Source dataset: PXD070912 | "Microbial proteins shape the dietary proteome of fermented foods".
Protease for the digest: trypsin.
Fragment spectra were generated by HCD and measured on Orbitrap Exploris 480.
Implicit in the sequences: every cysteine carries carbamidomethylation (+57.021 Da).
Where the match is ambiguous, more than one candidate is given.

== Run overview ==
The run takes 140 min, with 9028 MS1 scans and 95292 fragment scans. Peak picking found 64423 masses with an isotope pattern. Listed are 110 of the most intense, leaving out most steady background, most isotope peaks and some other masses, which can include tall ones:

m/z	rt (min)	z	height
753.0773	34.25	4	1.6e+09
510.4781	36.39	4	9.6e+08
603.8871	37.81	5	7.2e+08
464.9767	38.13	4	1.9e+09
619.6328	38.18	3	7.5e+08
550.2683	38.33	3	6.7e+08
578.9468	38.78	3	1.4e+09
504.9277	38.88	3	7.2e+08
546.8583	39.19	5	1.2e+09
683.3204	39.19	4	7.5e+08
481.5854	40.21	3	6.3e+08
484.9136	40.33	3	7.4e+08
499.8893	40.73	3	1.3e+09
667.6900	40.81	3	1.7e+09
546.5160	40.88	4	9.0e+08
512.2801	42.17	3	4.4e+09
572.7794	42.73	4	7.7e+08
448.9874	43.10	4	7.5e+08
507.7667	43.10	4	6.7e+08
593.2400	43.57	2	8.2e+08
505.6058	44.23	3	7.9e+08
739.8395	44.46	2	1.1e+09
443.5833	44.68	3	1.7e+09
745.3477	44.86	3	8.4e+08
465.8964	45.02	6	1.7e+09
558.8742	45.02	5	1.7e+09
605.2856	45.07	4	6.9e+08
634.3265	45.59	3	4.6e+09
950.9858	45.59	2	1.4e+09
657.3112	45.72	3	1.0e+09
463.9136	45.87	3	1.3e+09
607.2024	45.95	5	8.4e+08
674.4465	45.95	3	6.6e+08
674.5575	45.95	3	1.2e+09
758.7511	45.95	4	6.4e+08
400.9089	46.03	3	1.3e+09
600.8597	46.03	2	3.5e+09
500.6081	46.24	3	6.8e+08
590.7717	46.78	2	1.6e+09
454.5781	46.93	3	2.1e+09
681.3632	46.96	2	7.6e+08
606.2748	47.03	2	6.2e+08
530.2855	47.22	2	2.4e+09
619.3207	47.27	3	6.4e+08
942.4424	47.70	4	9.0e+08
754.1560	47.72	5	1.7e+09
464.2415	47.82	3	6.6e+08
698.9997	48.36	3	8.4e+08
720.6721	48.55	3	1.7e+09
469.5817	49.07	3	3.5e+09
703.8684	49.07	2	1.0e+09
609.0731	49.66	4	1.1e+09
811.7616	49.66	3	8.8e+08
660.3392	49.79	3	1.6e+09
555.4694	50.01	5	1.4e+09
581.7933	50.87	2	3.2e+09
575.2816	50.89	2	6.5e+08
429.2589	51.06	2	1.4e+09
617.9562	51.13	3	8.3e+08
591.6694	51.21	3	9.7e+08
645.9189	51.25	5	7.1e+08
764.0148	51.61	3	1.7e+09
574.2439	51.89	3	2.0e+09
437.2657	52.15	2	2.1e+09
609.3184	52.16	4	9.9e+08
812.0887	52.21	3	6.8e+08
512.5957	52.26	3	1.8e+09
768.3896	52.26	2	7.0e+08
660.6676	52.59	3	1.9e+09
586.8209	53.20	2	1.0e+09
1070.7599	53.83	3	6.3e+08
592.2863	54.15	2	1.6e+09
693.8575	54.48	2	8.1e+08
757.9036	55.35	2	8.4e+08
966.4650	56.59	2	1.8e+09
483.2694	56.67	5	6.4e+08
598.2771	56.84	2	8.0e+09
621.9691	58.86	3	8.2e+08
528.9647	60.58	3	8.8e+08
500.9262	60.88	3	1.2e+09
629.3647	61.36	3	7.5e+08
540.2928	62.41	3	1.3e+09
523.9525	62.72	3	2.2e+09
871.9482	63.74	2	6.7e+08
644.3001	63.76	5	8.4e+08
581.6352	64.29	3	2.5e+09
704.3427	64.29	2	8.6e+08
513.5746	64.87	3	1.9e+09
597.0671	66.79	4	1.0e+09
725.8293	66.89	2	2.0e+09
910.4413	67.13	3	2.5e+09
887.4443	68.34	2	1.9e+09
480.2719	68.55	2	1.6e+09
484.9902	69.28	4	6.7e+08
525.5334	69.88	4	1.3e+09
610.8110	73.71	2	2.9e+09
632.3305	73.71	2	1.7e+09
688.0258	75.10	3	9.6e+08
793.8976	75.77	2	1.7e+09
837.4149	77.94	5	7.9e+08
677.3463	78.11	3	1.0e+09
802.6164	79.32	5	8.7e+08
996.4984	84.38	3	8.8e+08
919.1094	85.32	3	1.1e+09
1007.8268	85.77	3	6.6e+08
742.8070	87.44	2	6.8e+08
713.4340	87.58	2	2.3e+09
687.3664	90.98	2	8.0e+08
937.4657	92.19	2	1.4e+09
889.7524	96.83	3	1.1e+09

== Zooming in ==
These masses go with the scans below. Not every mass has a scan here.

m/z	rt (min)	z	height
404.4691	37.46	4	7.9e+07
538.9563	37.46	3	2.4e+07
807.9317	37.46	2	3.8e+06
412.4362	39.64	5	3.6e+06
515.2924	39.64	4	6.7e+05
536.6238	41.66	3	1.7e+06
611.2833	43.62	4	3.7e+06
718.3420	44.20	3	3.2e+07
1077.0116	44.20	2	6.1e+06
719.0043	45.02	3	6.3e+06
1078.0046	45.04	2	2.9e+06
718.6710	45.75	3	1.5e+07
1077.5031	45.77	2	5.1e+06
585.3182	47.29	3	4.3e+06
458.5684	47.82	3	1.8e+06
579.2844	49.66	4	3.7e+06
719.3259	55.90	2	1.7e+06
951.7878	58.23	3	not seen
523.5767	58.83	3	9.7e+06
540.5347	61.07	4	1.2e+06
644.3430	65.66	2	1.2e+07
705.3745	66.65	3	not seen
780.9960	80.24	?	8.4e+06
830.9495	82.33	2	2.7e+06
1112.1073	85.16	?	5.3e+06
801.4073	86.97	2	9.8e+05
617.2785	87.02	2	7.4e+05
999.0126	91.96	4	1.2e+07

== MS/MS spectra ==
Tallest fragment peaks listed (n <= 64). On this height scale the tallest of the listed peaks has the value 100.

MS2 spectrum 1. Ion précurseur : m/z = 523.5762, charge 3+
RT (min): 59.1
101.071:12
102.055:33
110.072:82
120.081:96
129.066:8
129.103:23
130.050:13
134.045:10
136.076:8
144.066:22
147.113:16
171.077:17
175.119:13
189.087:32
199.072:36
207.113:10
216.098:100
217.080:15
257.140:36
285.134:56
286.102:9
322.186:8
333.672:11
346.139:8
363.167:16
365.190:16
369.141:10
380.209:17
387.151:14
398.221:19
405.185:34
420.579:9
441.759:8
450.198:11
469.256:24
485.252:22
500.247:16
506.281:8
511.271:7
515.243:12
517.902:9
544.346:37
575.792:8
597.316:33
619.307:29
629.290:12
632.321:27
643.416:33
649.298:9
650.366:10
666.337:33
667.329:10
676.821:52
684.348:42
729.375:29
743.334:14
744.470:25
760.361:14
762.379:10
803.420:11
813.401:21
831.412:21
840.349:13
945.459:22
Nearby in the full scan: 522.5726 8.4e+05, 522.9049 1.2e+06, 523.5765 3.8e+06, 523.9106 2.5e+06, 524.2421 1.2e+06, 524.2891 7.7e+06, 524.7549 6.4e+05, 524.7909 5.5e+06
Fragment assignments:
m/z 175.12: y1
m/z 322.19: y2
m/z 650.37: y5
m/z 511.27: y8²⁺
m/z 575.79: y9²⁺
m/z 619.31: y10²⁺
m/z 676.82: y11²⁺
m/z 217.08: b2
m/z 199.07: b2-H2O
m/z 189.09: a2
m/z 517.90: precursor-NH3³⁺
m/z 102.06: E immonium
m/z 120.08: F immonium
First choice: DTDSEEELKEAFR
Confidence: 99%

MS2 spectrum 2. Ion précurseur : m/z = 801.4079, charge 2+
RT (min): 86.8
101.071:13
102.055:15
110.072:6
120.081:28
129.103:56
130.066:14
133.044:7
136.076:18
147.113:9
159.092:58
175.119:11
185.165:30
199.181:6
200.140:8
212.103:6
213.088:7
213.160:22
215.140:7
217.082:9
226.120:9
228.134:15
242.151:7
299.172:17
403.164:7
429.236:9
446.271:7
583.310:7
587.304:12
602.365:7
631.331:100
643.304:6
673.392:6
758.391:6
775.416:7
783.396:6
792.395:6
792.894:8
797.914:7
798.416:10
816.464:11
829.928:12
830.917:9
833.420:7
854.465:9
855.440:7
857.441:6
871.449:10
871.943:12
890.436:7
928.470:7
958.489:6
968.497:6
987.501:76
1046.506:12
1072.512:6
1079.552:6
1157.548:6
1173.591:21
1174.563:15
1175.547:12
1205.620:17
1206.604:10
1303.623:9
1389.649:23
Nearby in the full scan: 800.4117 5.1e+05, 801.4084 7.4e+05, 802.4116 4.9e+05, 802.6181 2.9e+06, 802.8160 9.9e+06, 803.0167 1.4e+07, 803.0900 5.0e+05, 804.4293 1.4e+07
Fragment assignments:
m/z 147.11: y1
m/z 775.42: y7
m/z 890.44: y8
m/z 987.50: y9
m/z 1173.59: y10
m/z 587.30: y10²⁺
m/z 1389.65: y12
m/z 213.16: b2
m/z 429.24: b4
m/z 129.10: y1-H2O
m/z 758.39: y7-NH3
m/z 643.30: y11-NH3²⁺
m/z 185.17: a2
m/z 792.40: precursor-H2O²⁺
m/z 792.89: precursor-NH3²⁺
m/z 403.16: int SEW
m/z 102.06: E immonium
m/z 159.09: W immonium
First choice: IVSEWPDLDLEASK
Confidence: 90%

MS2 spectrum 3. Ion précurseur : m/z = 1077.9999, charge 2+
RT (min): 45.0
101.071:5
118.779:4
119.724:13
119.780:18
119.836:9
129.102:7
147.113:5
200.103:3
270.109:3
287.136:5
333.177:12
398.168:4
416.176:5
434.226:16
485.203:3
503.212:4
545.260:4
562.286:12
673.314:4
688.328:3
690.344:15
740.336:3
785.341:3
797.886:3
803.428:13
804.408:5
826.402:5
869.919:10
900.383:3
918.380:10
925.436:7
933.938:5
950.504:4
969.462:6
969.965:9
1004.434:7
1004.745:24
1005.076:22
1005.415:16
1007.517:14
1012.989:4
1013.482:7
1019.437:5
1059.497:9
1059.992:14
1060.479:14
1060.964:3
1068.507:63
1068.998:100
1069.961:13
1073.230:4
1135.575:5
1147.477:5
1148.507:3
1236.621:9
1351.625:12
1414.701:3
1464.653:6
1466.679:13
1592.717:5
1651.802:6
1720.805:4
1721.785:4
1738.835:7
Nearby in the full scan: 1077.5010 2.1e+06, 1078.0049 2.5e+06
Fragment assignments:
m/z 147.11: y1
m/z 333.18: y3
m/z 434.23: y4
m/z 562.29: y5
m/z 690.34: y6
m/z 803.43: y7
m/z 950.50: y8
m/z 1007.52: y9
m/z 1135.58: y10
m/z 1236.62: y11
m/z 1351.63: y12
m/z 1466.68: y13
m/z 797.89: y14²⁺
m/z 1651.80: y15
m/z 826.40: y15²⁺
m/z 1738.84: y16
m/z 869.92: y16²⁺
m/z 933.94: y17²⁺
m/z 969.46: y18²⁺
m/z 1012.99: y19²⁺
m/z 416.18: b4
m/z 503.21: b5
m/z 688.33: b7
m/z 918.38: b9
m/z 1019.44: b10
m/z 1147.48: b11
m/z 1464.65: b14
m/z 1592.72: b15
m/z 1720.81: b16
m/z 1004.43: b19²⁺
m/z 129.10: y1-H2O
m/z 545.26: y5-NH3
m/z 673.31: y6-NH3
m/z 1721.79: y16-NH3
m/z 925.44: y17-NH3²⁺
m/z 270.11: b3-H2O
m/z 398.17: b4-H2O
m/z 485.20: b5-H2O
m/z 785.34: b8-H2O
m/z 900.38: b9-H2O
m/z 1068.51: precursor-H2O²⁺
m/z 1069.00: precursor-NH3²⁺
m/z 200.10: int AQ
m/z 287.14: int SAQ
m/z 101.07: Q immonium
m/z 969.97: y18²⁺ isotope
m/z 1013.48: y19²⁺ isotope
First choice: ESAQSGKDN(+0.98)TQGFLQQTGEK picked at isotope +1
Confidence: 90%

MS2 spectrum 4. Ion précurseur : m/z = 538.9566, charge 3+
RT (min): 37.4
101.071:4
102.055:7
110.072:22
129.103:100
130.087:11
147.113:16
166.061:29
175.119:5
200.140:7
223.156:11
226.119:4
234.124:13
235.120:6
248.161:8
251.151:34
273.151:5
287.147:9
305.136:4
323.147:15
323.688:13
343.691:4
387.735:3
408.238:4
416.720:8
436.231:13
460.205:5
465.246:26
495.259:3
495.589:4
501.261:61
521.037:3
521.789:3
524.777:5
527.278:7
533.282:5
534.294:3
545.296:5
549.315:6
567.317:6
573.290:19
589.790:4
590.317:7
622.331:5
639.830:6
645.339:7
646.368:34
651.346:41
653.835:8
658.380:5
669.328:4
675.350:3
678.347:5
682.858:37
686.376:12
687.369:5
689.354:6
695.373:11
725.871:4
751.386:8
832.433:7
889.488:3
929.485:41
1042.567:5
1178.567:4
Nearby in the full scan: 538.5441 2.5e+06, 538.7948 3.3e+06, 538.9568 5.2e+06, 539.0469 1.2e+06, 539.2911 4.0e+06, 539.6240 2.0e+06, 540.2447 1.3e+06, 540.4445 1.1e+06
Fragment assignments:
m/z 147.11: y1
m/z 248.16: y2
m/z 567.32: y5
m/z 695.37: y6
m/z 832.43: y7
m/z 416.72: y7²⁺
m/z 929.49: y8
m/z 465.25: y8²⁺
m/z 1042.57: y9
m/z 521.79: y9²⁺
m/z 590.32: y10²⁺
m/z 682.86: y12²⁺
m/z 751.39: y13²⁺
m/z 501.26: y13³⁺
m/z 251.15: b2
m/z 436.23: b4
m/z 573.29: b5
m/z 287.15: b5²⁺
m/z 686.38: b6
m/z 343.69: b6²⁺
m/z 524.78: b9²⁺
m/z 129.10: y1-H2O
m/z 130.09: y1-NH3
m/z 678.35: y6-NH3
m/z 645.34: y11-H2O²⁺
m/z 639.83: b11-H2O²⁺
m/z 675.35: b12-H2O²⁺
m/z 725.87: b13-H2O²⁺
m/z 223.16: a2
m/z 408.24: a4
m/z 545.30: a5
m/z 658.38: a6
m/z 533.28: precursor-NH3³⁺
m/z 235.12: int PH
m/z 323.15: int HGQ
m/z 460.21: int HGQH
m/z 101.07: Q immonium
m/z 110.07: H immonium
First choice: IHGQHLPHQFTATK
Confidence: 99%

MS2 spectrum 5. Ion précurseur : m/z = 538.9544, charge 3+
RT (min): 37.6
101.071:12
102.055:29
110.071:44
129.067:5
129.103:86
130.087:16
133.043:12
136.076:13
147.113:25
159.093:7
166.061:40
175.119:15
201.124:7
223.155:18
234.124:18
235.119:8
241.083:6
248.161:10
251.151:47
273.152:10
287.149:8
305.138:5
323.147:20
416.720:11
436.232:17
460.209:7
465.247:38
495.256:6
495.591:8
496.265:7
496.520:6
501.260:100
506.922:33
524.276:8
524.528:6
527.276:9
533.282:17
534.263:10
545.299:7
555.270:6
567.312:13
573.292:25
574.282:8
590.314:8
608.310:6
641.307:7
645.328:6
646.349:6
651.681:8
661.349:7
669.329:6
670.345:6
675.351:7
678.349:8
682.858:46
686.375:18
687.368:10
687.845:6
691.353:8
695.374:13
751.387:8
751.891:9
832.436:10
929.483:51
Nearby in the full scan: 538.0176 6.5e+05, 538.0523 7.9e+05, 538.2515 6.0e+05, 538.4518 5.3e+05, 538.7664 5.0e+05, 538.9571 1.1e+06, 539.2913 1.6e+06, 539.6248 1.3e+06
Same precursor as scan 4 and at about the same time. Recurring here: that scan's y7, y7²⁺, y8, y8²⁺, y10²⁺, y12²⁺, y13²⁺ and y13³⁺.
Fragment assignments:
m/z 147.11: y1
m/z 248.16: y2
m/z 567.31: y5
m/z 695.37: y6
m/z 832.44: y7
m/z 416.72: y7²⁺
m/z 929.48: y8
m/z 465.25: y8²⁺
m/z 590.31: y10²⁺
m/z 682.86: y12²⁺
m/z 751.39: y13²⁺
m/z 501.26: y13³⁺
m/z 251.15: b2
m/z 436.23: b4
m/z 573.29: b5
m/z 287.15: b5²⁺
m/z 686.38: b6
m/z 129.10: y1-H2O
m/z 130.09: y1-NH3
m/z 678.35: y6-NH3
m/z 675.35: b12-H2O²⁺
m/z 223.16: a2
m/z 545.30: a5
m/z 533.28: precursor-NH3³⁺
m/z 235.12: int PH
m/z 323.15: int HGQ
m/z 460.21: int HGQH
m/z 101.07: Q immonium
m/z 110.07: H immonium
m/z 751.89: y13²⁺ isotope
First choice: IHGQHLPHQFTATK
Confidence: 99%

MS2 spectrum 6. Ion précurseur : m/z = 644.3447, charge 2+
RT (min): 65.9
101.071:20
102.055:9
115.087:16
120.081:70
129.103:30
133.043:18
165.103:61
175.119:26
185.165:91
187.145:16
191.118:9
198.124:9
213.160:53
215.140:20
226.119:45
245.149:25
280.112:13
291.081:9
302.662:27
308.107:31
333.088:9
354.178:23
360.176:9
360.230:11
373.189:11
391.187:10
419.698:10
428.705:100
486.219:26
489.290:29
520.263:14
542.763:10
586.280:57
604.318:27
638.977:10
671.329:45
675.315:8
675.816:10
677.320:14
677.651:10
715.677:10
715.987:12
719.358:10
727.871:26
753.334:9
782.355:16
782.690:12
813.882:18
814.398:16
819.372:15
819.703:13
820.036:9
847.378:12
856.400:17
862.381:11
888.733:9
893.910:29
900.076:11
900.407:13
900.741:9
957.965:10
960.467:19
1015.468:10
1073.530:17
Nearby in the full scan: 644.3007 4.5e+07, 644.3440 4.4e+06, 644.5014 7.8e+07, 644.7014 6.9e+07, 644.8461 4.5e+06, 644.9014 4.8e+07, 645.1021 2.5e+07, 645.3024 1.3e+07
Fragment assignments:
m/z 847.38: y7
m/z 960.47: y8
m/z 1073.53: y9
m/z 215.14: b2
m/z 187.15: a2
m/z 102.06: E immonium
First choice: TLILEEERVDA
Confidence: 45%
Apparently also in the isolation window: LVFCPQQAEDDKCGDIGISIDHDDGTRR (5+, m/z 644.30): y1 175.12, b2 213.16, b3 360.23, y4 489.29, y5 604.32, y7 856.40

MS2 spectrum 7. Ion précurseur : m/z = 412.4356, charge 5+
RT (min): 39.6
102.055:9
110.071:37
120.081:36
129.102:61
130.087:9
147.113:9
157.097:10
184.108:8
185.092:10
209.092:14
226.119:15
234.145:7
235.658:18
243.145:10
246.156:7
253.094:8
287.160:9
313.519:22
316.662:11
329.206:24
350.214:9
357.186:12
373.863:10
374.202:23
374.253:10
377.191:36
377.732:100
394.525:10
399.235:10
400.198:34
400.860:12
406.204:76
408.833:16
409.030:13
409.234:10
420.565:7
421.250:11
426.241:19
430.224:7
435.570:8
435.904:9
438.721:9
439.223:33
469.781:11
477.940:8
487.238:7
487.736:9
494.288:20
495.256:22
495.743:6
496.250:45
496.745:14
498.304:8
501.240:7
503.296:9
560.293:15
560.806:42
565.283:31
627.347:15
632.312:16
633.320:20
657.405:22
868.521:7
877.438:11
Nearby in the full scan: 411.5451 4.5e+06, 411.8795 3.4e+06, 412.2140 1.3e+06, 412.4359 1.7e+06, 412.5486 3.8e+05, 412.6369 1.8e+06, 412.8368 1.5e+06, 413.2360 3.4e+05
Fragment assignments:
m/z 246.16: y2
m/z 374.25: y3
m/z 657.41: y6
m/z 329.21: y6²⁺
m/z 377.73: y7²⁺
m/z 421.25: y8²⁺
m/z 313.52: y9³⁺
m/z 477.94: y13³⁺
m/z 399.24: b3
m/z 498.30: b4
m/z 627.35: b5
m/z 868.52: b7
m/z 503.30: b8²⁺
m/z 560.81: b9²⁺
m/z 435.57: b11³⁺
m/z 494.29: b8-H2O²⁺
m/z 408.83: precursor-H2O⁵⁺
m/z 409.03: precursor-NH3⁵⁺
m/z 102.06: E immonium
m/z 110.07: H immonium
m/z 409.23: precursor-NH3⁵⁺ isotope
m/z 435.90: b11³⁺ isotope
First choice: LREVELKHDPSPPSVKAR
Confidence: 99%

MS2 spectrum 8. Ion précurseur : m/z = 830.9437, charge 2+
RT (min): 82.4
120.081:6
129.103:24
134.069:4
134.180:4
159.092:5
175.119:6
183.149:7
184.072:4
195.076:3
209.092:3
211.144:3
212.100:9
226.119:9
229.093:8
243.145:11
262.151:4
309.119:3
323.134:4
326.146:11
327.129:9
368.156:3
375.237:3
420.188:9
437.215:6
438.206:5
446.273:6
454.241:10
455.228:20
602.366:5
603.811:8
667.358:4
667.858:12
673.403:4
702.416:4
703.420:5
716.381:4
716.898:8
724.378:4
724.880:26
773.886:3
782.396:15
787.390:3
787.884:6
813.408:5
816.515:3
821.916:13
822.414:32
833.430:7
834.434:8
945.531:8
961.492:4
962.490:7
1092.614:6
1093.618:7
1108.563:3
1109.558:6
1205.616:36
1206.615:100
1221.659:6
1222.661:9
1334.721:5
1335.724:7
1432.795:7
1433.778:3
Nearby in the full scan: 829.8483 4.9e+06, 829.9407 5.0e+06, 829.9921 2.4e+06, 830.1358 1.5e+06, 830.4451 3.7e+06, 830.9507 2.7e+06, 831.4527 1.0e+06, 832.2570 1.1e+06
Fragment assignments: -
First choice: unidentified

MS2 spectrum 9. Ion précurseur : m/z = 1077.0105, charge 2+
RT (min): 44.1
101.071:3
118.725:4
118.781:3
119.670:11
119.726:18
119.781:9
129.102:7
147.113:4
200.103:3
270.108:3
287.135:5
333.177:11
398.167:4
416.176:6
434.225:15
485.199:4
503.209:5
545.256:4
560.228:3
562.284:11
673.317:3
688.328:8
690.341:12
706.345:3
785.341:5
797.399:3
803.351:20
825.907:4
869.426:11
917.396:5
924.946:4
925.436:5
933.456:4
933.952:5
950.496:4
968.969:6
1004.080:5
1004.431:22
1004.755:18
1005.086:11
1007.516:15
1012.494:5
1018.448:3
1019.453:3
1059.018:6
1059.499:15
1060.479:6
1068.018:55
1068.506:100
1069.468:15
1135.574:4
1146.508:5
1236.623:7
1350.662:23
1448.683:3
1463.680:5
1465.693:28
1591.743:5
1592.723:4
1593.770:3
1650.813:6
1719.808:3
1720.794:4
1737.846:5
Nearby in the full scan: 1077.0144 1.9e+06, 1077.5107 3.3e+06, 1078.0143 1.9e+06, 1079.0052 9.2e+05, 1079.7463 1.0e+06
Fragment assignments:
m/z 147.11: y1
m/z 333.18: y3
m/z 434.23: y4
m/z 562.28: y5
m/z 690.34: y6
m/z 950.50: y8
m/z 1007.52: y9
m/z 1135.57: y10
m/z 1236.62: y11
m/z 1350.66: y12
m/z 1465.69: y13
m/z 1593.77: y14
m/z 797.40: y14²⁺
m/z 1650.81: y15
m/z 825.91: y15²⁺
m/z 1737.85: y16
m/z 869.43: y16²⁺
m/z 933.46: y17²⁺
m/z 968.97: y18²⁺
m/z 1012.49: y19²⁺
m/z 416.18: b4
m/z 503.21: b5
m/z 560.23: b6
m/z 688.33: b7
m/z 803.35: b8
m/z 917.40: b9
m/z 1018.45: b10
m/z 1146.51: b11
m/z 1463.68: b14
m/z 1591.74: b15
m/z 1719.81: b16
m/z 129.10: y1-H2O
m/z 545.26: y5-NH3
m/z 673.32: y6-NH3
m/z 1448.68: y13-NH3
m/z 924.95: y17-NH3²⁺
m/z 270.11: b3-H2O
m/z 398.17: b4-H2O
m/z 485.20: b5-H2O
m/z 785.34: b8-H2O
m/z 1068.02: precursor-H2O²⁺
m/z 1068.51: precursor-NH3²⁺
m/z 200.10: int AQ
m/z 287.14: int SAQ
m/z 101.07: Q immonium
m/z 933.95: y17²⁺ isotope
m/z 1019.45: b10 isotope
First choice: ESAQSGKDNTQGFLQQTGEK
Confidence: 99%

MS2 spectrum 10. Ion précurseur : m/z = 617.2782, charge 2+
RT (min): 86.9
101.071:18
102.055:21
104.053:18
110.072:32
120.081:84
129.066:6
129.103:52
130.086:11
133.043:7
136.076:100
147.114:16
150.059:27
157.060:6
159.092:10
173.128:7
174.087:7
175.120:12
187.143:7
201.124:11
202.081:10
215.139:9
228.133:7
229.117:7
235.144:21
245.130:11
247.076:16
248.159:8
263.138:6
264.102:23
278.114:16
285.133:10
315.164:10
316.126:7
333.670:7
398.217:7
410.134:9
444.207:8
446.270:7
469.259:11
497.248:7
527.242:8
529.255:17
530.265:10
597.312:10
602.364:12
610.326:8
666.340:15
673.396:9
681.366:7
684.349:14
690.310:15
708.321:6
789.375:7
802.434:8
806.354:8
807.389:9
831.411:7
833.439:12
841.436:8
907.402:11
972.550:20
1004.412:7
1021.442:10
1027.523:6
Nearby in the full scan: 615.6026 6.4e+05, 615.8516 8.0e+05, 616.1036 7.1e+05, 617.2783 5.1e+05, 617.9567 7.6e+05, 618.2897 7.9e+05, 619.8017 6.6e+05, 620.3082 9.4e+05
Fragment assignments:
m/z 150.06: y1
m/z 264.10: y2
m/z 202.08: b2
m/z 315.16: b3
m/z 444.21: b4
m/z 708.32: b6
m/z 807.39: b7
m/z 247.08: y2-NH3
m/z 410.13: y3-NH3
m/z 527.24: b5-H2O
m/z 690.31: b6-H2O
m/z 789.38: b7-H2O
m/z 174.09: a2
m/z 102.06: E immonium
m/z 104.05: M immonium
m/z 136.08: Y immonium
First choice: NSLETYVYNM
Confidence: 99%

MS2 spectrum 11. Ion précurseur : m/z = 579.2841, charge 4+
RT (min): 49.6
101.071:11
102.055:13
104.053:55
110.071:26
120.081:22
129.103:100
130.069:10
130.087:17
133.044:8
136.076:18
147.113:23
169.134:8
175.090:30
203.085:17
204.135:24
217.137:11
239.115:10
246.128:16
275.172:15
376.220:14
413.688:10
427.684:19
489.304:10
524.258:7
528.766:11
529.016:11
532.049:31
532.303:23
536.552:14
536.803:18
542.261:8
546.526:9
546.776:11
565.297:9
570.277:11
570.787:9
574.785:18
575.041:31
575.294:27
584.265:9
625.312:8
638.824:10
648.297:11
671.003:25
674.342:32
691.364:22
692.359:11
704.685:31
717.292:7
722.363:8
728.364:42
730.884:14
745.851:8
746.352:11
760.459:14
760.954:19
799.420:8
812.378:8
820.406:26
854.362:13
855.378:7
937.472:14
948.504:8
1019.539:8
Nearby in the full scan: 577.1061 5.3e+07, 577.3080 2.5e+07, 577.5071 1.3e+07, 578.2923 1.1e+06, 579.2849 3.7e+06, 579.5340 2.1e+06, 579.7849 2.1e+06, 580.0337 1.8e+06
Fragment assignments:
m/z 147.11: y1
m/z 204.14: y2
m/z 275.17: y3
m/z 376.22: y4
m/z 489.30: y5
m/z 691.36: y7
m/z 820.41: y8
m/z 948.50: y9
m/z 1019.54: y10
m/z 638.82: y12²⁺
m/z 674.34: y13²⁺
m/z 730.88: y14²⁺
m/z 799.42: y15²⁺
m/z 937.47: y17²⁺
m/z 625.31: y17³⁺
m/z 671.00: y18³⁺
m/z 704.69: y19³⁺
m/z 528.77: y19⁴⁺
m/z 728.36: y20³⁺
m/z 546.53: y20⁴⁺
m/z 203.09: b2
m/z 854.36: b7
m/z 427.68: b7²⁺
m/z 584.27: b10²⁺
m/z 648.30: b11²⁺
m/z 812.38: b14²⁺
m/z 129.10: y1-H2O
m/z 130.09: y1-NH3
m/z 565.30: y11-H2O²⁺
m/z 175.09: a2
m/z 574.79: precursor-H2O⁴⁺
m/z 239.12: int TH
m/z 101.07: Q immonium
m/z 102.06: E immonium
m/z 104.05: M immonium
m/z 110.07: H immonium
m/z 120.08: F immonium
m/z 529.02: y19⁴⁺ isotope
m/z 546.78: y20⁴⁺ isotope
m/z 575.04: precursor-H2O⁴⁺ isotope
m/z 575.29: precursor-H2O⁴⁺ 2nd isotope
First choice: MATHFEHLAEQAKESDITAGK
Confidence: 99%

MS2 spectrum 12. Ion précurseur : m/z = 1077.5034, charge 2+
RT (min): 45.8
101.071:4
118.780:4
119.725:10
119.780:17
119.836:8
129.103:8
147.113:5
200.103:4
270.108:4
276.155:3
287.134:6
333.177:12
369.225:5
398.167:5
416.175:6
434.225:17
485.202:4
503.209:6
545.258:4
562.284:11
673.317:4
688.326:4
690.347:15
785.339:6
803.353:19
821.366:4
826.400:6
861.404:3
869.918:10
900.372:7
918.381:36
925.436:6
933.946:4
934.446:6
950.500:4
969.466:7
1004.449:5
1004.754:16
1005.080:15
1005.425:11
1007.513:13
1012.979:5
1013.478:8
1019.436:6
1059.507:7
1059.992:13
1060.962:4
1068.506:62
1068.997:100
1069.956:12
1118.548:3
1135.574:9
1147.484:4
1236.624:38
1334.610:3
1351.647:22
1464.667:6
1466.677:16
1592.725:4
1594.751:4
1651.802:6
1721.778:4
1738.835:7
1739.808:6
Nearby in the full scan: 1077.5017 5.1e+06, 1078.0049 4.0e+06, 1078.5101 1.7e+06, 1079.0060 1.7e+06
Against scan 9, this peptide measures about 0.99 Da heavier. Shared peaks include scan 9's y3, y4, y5, y6, y8, y9, y10 and y11. Moved by the same mass: scan 9's b9 to 918.38, b10 to 1019.44, b11 to 1147.48, b14 to 1464.67, b15 to 1592.73.
Fragment assignments:
m/z 147.11: y1
m/z 276.16: y2
m/z 333.18: y3
m/z 434.23: y4
m/z 562.28: y5
m/z 690.35: y6
m/z 950.50: y8
m/z 1007.51: y9
m/z 1135.57: y10
m/z 1236.62: y11
m/z 1351.65: y12
m/z 1466.68: y13
m/z 1651.80: y15
m/z 826.40: y15²⁺
m/z 1738.84: y16
m/z 869.92: y16²⁺
m/z 933.95: y17²⁺
m/z 969.47: y18²⁺
m/z 1012.98: y19²⁺
m/z 416.18: b4
m/z 503.21: b5
m/z 688.33: b7
m/z 803.35: b8
m/z 918.38: b9
m/z 1019.44: b10
m/z 1147.48: b11
m/z 1464.67: b14
m/z 1592.73: b15
m/z 1004.45: b19²⁺
m/z 129.10: y1-H2O
m/z 545.26: y5-NH3
m/z 673.32: y6-NH3
m/z 1118.55: y10-NH3
m/z 1334.61: y12-NH3
m/z 861.40: y16-NH3²⁺
m/z 925.44: y17-NH3²⁺
m/z 270.11: b3-H2O
m/z 398.17: b4-H2O
m/z 485.20: b5-H2O
m/z 785.34: b8-H2O
m/z 900.37: b9-H2O
m/z 1068.51: precursor-H2O²⁺
m/z 1069.00: precursor-NH3²⁺
m/z 200.10: int AQ
m/z 287.13: int SAQ
m/z 101.07: Q immonium
m/z 934.45: y17²⁺ isotope
m/z 1013.48: y19²⁺ isotope
First choice: ESAQSGKDN(+0.98)TQGFLQQTGEK
Confidence: 99%

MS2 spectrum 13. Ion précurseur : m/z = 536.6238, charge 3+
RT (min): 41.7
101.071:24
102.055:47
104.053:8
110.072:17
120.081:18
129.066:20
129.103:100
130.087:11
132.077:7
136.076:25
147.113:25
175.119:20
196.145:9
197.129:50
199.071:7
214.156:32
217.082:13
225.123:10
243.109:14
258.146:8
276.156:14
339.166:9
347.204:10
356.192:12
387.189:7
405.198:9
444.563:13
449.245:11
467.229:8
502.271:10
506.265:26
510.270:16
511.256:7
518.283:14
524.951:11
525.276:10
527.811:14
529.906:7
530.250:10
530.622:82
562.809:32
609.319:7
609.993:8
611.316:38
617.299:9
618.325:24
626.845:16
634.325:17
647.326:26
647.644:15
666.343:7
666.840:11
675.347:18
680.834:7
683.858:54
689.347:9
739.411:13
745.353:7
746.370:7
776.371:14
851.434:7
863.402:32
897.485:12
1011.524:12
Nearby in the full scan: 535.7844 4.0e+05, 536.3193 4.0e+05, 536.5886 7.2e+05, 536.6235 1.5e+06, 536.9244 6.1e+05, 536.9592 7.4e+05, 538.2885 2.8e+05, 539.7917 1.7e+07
Fragment assignments:
m/z 175.12: y1
m/z 347.20: y3
m/z 510.27: y4
m/z 611.32: y5
m/z 739.41: y6
m/z 897.49: y8
m/z 449.25: y8²⁺
m/z 1011.52: y9
m/z 506.27: y9²⁺
m/z 562.81: y10²⁺
m/z 683.86: y12²⁺
m/z 356.19: b3
m/z 618.33: y11-NH3²⁺
m/z 675.35: y12-NH3²⁺
m/z 225.12: b2-NH3
m/z 339.17: b3-NH3
m/z 467.23: b4-NH3
m/z 851.43: b8-H2O
m/z 101.07: a1
m/z 214.16: a2
m/z 530.62: precursor-H2O³⁺
m/z 243.11: int NQ
m/z 136.08: Y immonium
First choice: QINQLNSAKTYATR
Confidence: 99%

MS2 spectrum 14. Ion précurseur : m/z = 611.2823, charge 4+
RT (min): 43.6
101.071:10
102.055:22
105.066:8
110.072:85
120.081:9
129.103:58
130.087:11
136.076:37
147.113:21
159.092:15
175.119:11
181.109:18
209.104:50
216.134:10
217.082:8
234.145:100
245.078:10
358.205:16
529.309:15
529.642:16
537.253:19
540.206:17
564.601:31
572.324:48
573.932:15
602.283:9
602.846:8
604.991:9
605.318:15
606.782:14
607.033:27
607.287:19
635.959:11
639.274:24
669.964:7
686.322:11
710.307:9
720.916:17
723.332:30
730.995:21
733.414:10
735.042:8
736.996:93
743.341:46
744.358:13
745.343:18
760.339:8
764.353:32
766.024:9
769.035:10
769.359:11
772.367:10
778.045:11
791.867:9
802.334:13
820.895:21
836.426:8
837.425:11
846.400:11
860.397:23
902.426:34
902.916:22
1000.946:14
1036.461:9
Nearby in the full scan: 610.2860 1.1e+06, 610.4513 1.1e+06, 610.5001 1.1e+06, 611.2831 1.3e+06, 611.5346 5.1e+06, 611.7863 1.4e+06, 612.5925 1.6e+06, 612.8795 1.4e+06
Fragment assignments:
m/z 147.11: y1
m/z 234.15: y2
m/z 537.25: y5
m/z 723.33: y6
m/z 860.40: y7
m/z 764.35: y13²⁺
m/z 820.90: y14²⁺
m/z 902.43: y15²⁺
m/z 745.34: y19³⁺
m/z 209.10: b2
m/z 540.21: b5
m/z 639.27: b6
m/z 802.33: b7
m/z 686.32: b12²⁺
m/z 743.34: b13²⁺
m/z 791.87: b14²⁺
m/z 573.93: b15³⁺
m/z 635.96: b16³⁺
m/z 737.00: b19³⁺
m/z 129.10: y1-H2O
m/z 130.09: y1-NH3
m/z 216.13: y2-H2O
m/z 181.11: a2
m/z 606.78: precursor-H2O⁴⁺
m/z 607.03: precursor-NH3⁴⁺
m/z 217.08: int DE-CO
m/z 245.08: int DE
m/z 101.07: Q immonium
m/z 102.06: E immonium
m/z 110.07: H immonium
m/z 136.08: Y immonium
m/z 159.09: W immonium
m/z 607.29: precursor-NH3⁴⁺ isotope
First choice: HASDEVYLGQRDNPHWTSDSK
Confidence: 99%

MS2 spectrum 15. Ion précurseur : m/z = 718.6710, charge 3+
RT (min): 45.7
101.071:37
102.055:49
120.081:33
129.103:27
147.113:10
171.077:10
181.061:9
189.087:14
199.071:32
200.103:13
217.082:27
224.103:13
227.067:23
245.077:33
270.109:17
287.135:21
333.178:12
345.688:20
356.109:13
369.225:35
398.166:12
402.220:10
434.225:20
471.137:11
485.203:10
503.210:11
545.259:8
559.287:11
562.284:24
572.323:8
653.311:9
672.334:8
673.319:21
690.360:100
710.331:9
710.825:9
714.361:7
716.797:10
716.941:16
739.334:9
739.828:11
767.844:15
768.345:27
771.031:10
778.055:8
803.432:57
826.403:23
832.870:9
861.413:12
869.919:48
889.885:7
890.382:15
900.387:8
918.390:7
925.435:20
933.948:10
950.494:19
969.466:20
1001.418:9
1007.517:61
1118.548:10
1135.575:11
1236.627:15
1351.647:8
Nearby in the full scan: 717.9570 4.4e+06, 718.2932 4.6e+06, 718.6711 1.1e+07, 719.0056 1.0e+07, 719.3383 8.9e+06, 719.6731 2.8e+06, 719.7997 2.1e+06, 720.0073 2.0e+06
The same neutral mass as scan 12, at another charge and at about the same time. Recurring here: scan 12's y9, y10, y11, y12, y15²⁺, y16²⁺, y17²⁺ and y18²⁺.
Fragment assignments:
m/z 147.11: y1
m/z 333.18: y3
m/z 434.23: y4
m/z 562.28: y5
m/z 803.43: y7
m/z 402.22: y7²⁺
m/z 950.49: y8
m/z 1007.52: y9
m/z 1135.58: y10
m/z 1236.63: y11
m/z 1351.65: y12
m/z 826.40: y15²⁺
m/z 869.92: y16²⁺
m/z 933.95: y17²⁺
m/z 969.47: y18²⁺
m/z 217.08: b2
m/z 503.21: b5
m/z 918.39: b9
m/z 129.10: y1-H2O
m/z 545.26: y5-NH3
m/z 672.33: y6-H2O
m/z 673.32: y6-NH3
m/z 1118.55: y10-NH3
m/z 559.29: y10-H2O²⁺
m/z 861.41: y16-NH3²⁺
m/z 925.44: y17-NH3²⁺
m/z 199.07: b2-H2O
m/z 270.11: b3-H2O
m/z 398.17: b4-H2O
m/z 485.20: b5-H2O
m/z 1001.42: b10-H2O
m/z 102.06: a1
m/z 189.09: a2
m/z 890.38: a9
m/z 200.10: int AQ
m/z 287.14: int SAQ
m/z 101.07: Q immonium
m/z 120.08: F immonium
First choice: ESAQSGKDN(+0.98)TQGFLQQTGEK
Confidence: 98%

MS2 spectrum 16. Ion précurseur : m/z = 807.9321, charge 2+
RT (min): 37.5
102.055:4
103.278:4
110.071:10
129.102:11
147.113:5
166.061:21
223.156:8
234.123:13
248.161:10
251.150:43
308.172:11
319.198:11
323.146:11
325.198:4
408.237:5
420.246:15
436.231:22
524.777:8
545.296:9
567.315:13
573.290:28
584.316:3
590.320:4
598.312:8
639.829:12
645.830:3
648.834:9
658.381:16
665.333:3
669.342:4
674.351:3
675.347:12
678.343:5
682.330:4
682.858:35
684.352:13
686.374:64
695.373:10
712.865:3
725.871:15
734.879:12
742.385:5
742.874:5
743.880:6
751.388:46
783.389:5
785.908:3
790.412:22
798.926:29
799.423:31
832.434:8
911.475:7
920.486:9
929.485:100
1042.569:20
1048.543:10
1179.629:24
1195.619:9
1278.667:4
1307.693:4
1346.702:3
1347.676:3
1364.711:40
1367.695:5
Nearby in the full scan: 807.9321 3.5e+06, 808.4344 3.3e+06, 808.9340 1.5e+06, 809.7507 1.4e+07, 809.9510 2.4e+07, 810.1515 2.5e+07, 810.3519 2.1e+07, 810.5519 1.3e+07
The same neutral mass as scan 4, in a different charge state and at about the same time. Recurring here: scan 4's y5, y6, y7, y8, y9, y10²⁺, y12²⁺ and y13²⁺.
Fragment assignments:
m/z 147.11: y1
m/z 248.16: y2
m/z 319.20: y3
m/z 420.25: y4
m/z 567.32: y5
m/z 695.37: y6
m/z 832.43: y7
m/z 929.49: y8
m/z 1042.57: y9
m/z 1179.63: y10
m/z 590.32: y10²⁺
m/z 1307.69: y11
m/z 1364.71: y12
m/z 682.86: y12²⁺
m/z 751.39: y13²⁺
m/z 251.15: b2
m/z 308.17: b3
m/z 436.23: b4
m/z 573.29: b5
m/z 686.37: b6
m/z 920.49: b8
m/z 1048.54: b9
m/z 524.78: b9²⁺
m/z 1195.62: b10
m/z 598.31: b10²⁺
m/z 648.83: b11²⁺
m/z 1367.70: b12
m/z 684.35: b12²⁺
m/z 734.88: b13²⁺
m/z 129.10: y1-H2O
m/z 678.34: y6-NH3
m/z 911.48: y8-H2O
m/z 645.83: y11-NH3²⁺
m/z 1346.70: y12-H2O
m/z 1347.68: y12-NH3
m/z 674.35: y12-NH3²⁺
m/z 742.39: y13-H2O²⁺
m/z 742.87: y13-NH3²⁺
m/z 669.34: b6-NH3
m/z 639.83: b11-H2O²⁺
m/z 675.35: b12-H2O²⁺
m/z 725.87: b13-H2O²⁺
m/z 223.16: a2
m/z 408.24: a4
m/z 545.30: a5
m/z 658.38: a6
m/z 798.93: precursor-H2O²⁺
m/z 799.42: precursor-NH3²⁺
m/z 323.15: int HGQ
m/z 682.33: int PHQFTA
m/z 110.07: H immonium
First choice: IHGQHLPHQFTATK
Confidence: 99%

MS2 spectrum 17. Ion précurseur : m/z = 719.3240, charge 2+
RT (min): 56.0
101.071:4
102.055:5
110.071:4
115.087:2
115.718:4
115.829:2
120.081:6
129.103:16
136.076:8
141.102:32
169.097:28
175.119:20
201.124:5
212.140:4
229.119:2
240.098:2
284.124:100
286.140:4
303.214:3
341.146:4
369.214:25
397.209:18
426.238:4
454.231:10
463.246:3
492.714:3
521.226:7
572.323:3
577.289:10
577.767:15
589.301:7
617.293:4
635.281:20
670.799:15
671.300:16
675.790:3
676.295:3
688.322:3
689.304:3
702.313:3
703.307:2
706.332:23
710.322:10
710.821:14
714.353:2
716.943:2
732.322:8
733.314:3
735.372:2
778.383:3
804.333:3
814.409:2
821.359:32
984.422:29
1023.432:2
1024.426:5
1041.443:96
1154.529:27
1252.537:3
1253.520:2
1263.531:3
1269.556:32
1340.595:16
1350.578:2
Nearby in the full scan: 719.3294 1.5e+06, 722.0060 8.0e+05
Fragment assignments:
m/z 175.12: y1
m/z 303.21: y2
m/z 463.25: y3
m/z 577.29: y4
m/z 706.33: y5
m/z 821.36: y6
m/z 984.42: y7
m/z 492.71: y7²⁺
m/z 1041.44: y8
m/z 521.23: y8²⁺
m/z 1154.53: y9
m/z 577.77: y9²⁺
m/z 1269.56: y10
m/z 635.28: y10²⁺
m/z 1340.60: y11
m/z 670.80: y11²⁺
m/z 169.10: b2
m/z 284.12: b3
m/z 397.21: b4
m/z 454.23: b5
m/z 617.29: b6
m/z 732.32: b7
m/z 1263.53: b11
m/z 688.32: y5-H2O
m/z 689.30: y5-NH3
m/z 804.33: y6-NH3
m/z 1023.43: y8-H2O
m/z 1024.43: y8-NH3
m/z 1252.54: y10-NH3
m/z 141.10: a2
m/z 369.21: a4
m/z 426.24: a5
m/z 589.30: a6
m/z 710.32: precursor-H2O²⁺
m/z 201.12: int DL-CO
m/z 229.12: int DL
m/z 286.14: int DLG
m/z 102.06: E immonium
m/z 136.08: Y immonium
m/z 671.30: y11²⁺ isotope
m/z 710.82: precursor-H2O²⁺ isotope
First choice: PADLGYDENCKR
Confidence: 99%

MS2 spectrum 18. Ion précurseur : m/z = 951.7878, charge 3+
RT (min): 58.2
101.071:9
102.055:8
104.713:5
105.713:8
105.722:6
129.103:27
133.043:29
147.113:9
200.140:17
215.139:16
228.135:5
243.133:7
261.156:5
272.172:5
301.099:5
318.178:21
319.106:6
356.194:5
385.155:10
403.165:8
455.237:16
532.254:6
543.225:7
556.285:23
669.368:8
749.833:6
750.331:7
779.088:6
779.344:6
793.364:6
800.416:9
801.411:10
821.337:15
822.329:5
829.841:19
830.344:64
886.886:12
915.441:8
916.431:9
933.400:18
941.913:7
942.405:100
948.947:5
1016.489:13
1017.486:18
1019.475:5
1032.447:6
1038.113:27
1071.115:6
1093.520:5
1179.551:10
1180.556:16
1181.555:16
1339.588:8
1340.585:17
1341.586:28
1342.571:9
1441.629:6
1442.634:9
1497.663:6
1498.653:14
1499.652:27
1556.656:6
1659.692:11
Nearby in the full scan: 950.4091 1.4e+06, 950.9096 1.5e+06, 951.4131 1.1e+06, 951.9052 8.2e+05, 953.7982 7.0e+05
Fragment assignments: -
First choice: unknown
Some peaks fit a peptide that may have been co-isolated: ELCGTCYTDMITHGNK (2+, m/z 950.41): y1 147.11, b2 243.13, y2 261.16, y3 318.18, b3 403.17, y4 455.24, y5 556.29, y6 669.37, y8 915.44, y9 1016.49, y10 1179.55

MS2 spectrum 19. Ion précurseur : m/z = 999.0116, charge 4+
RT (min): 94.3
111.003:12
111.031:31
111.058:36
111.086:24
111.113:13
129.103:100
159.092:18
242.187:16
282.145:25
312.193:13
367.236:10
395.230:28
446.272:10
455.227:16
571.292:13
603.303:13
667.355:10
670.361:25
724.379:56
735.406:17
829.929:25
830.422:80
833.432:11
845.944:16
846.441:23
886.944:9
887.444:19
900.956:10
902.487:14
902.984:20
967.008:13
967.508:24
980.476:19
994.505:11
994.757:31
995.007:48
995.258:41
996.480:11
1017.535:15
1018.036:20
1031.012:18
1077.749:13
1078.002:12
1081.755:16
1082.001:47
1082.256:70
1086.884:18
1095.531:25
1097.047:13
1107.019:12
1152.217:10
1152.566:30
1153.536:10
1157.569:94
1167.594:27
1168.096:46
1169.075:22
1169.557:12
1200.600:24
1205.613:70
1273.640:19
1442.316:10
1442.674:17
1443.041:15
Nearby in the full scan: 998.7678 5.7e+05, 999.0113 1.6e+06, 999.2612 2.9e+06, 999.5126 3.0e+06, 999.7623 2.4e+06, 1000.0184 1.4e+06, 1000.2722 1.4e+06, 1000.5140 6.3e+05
Fragment assignments: -
First choice: no reliable match

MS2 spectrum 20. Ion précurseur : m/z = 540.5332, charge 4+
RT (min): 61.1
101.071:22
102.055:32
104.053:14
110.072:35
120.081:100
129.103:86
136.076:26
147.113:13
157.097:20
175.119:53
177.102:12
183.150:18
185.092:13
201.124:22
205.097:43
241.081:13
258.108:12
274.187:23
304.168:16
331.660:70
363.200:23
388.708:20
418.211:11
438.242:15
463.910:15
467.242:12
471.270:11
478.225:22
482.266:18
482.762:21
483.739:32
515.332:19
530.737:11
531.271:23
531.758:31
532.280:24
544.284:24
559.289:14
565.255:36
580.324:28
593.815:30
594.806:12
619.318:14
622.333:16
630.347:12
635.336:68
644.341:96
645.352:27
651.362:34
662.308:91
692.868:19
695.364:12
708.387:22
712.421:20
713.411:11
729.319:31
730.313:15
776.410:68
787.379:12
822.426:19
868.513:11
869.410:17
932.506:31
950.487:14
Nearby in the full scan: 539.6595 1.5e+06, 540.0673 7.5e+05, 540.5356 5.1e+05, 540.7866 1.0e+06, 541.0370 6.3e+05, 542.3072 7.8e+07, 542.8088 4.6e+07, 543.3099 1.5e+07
Fragment assignments:
m/z 175.12: y1
m/z 363.20: y3
m/z 478.23: y4
m/z 565.26: y5
m/z 662.31: y6
m/z 331.66: y6²⁺
m/z 544.28: b10²⁺
m/z 593.82: b11²⁺
m/z 644.34: b12²⁺
m/z 692.87: b13²⁺
m/z 635.34: b12-H2O²⁺
m/z 102.06: E immonium
m/z 104.05: M immonium
First choice: SGMKIGRIEDVTPIPSDSTR
Confidence: 90%

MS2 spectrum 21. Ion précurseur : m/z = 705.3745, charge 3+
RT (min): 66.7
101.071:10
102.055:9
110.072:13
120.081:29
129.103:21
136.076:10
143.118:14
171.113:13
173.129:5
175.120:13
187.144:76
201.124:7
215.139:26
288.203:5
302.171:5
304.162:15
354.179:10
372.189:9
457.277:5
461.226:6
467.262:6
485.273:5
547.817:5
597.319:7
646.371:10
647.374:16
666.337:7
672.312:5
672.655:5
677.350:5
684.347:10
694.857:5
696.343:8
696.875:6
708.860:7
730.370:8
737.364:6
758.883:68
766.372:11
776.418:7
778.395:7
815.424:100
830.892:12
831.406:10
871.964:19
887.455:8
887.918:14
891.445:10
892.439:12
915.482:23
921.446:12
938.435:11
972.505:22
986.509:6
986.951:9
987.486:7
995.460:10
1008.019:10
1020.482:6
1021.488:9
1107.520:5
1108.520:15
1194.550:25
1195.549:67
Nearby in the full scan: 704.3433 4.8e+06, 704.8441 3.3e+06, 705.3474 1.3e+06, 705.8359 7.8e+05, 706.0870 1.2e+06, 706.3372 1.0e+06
Fragment assignments:
m/z 175.12: y1
m/z 304.16: y2
m/z 694.86: y12²⁺
m/z 730.37: y13²⁺
m/z 758.88: y14²⁺
m/z 815.42: y15²⁺
m/z 871.96: y16²⁺
m/z 972.51: y18²⁺
m/z 1008.02: y19²⁺
m/z 171.11: b2
m/z 372.19: b4
m/z 485.27: b5
m/z 987.49: b10
m/z 354.18: b4-H2O
m/z 467.26: b5-H2O
m/z 143.12: a2
m/z 457.28: a5
m/z 102.06: E immonium
First choice: VANSIIGATCLVASPAERER
Confidence: 99%

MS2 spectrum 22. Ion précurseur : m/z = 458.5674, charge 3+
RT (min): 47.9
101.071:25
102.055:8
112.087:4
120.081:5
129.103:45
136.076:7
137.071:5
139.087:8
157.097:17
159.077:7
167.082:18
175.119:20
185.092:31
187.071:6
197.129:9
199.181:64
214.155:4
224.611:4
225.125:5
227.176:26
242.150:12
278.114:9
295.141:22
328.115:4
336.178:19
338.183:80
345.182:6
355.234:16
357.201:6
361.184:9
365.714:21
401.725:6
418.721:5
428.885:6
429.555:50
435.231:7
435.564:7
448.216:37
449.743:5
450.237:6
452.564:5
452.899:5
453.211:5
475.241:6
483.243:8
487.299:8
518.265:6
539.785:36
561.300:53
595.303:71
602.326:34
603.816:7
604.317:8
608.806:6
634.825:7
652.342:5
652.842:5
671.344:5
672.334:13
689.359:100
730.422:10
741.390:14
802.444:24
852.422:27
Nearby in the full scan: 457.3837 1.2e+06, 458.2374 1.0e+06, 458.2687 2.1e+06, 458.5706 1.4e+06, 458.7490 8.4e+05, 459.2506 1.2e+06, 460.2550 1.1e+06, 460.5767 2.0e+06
Fragment assignments: -
First choice: none found

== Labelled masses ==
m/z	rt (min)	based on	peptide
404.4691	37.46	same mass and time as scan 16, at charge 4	IHGQHLPHQFTATK
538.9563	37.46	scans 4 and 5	IHGQHLPHQFTATK
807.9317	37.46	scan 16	IHGQHLPHQFTATK
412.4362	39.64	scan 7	LREVELKHDPSPPSVKAR
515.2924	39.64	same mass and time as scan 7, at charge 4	LREVELKHDPSPPSVKAR
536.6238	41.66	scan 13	QINQLNSAKTYATR
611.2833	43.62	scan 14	HASDEVYLGQRDNPHWTSDSK
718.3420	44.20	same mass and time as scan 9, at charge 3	ESAQSGKDNTQGFLQQTGEK
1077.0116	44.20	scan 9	ESAQSGKDNTQGFLQQTGEK
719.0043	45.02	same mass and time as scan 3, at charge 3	ESAQSGKDN(+0.98)TQGFLQQTGEK picked at isotope +1
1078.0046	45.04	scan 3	ESAQSGKDN(+0.98)TQGFLQQTGEK picked at isotope +1
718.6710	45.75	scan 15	ESAQSGKDN(+0.98)TQGFLQQTGEK
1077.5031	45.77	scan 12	ESAQSGKDN(+0.98)TQGFLQQTGEK
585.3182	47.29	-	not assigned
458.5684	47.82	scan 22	not assigned
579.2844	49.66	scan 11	MATHFEHLAEQAKESDITAGK
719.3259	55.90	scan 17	PADLGYDENCKR
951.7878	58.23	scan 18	not assigned
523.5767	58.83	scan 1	DTDSEEELKEAFR
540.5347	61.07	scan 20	SGMKIGRIEDVTPIPSDSTR
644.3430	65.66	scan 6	TLILEEERVDA (only a guess)
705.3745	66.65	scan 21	VANSIIGATCLVASPAERER
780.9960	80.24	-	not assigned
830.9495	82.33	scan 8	not assigned
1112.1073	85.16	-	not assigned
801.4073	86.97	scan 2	IVSEWPDLDLEASK
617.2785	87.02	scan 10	NSLETYVYNM
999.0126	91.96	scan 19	not assigned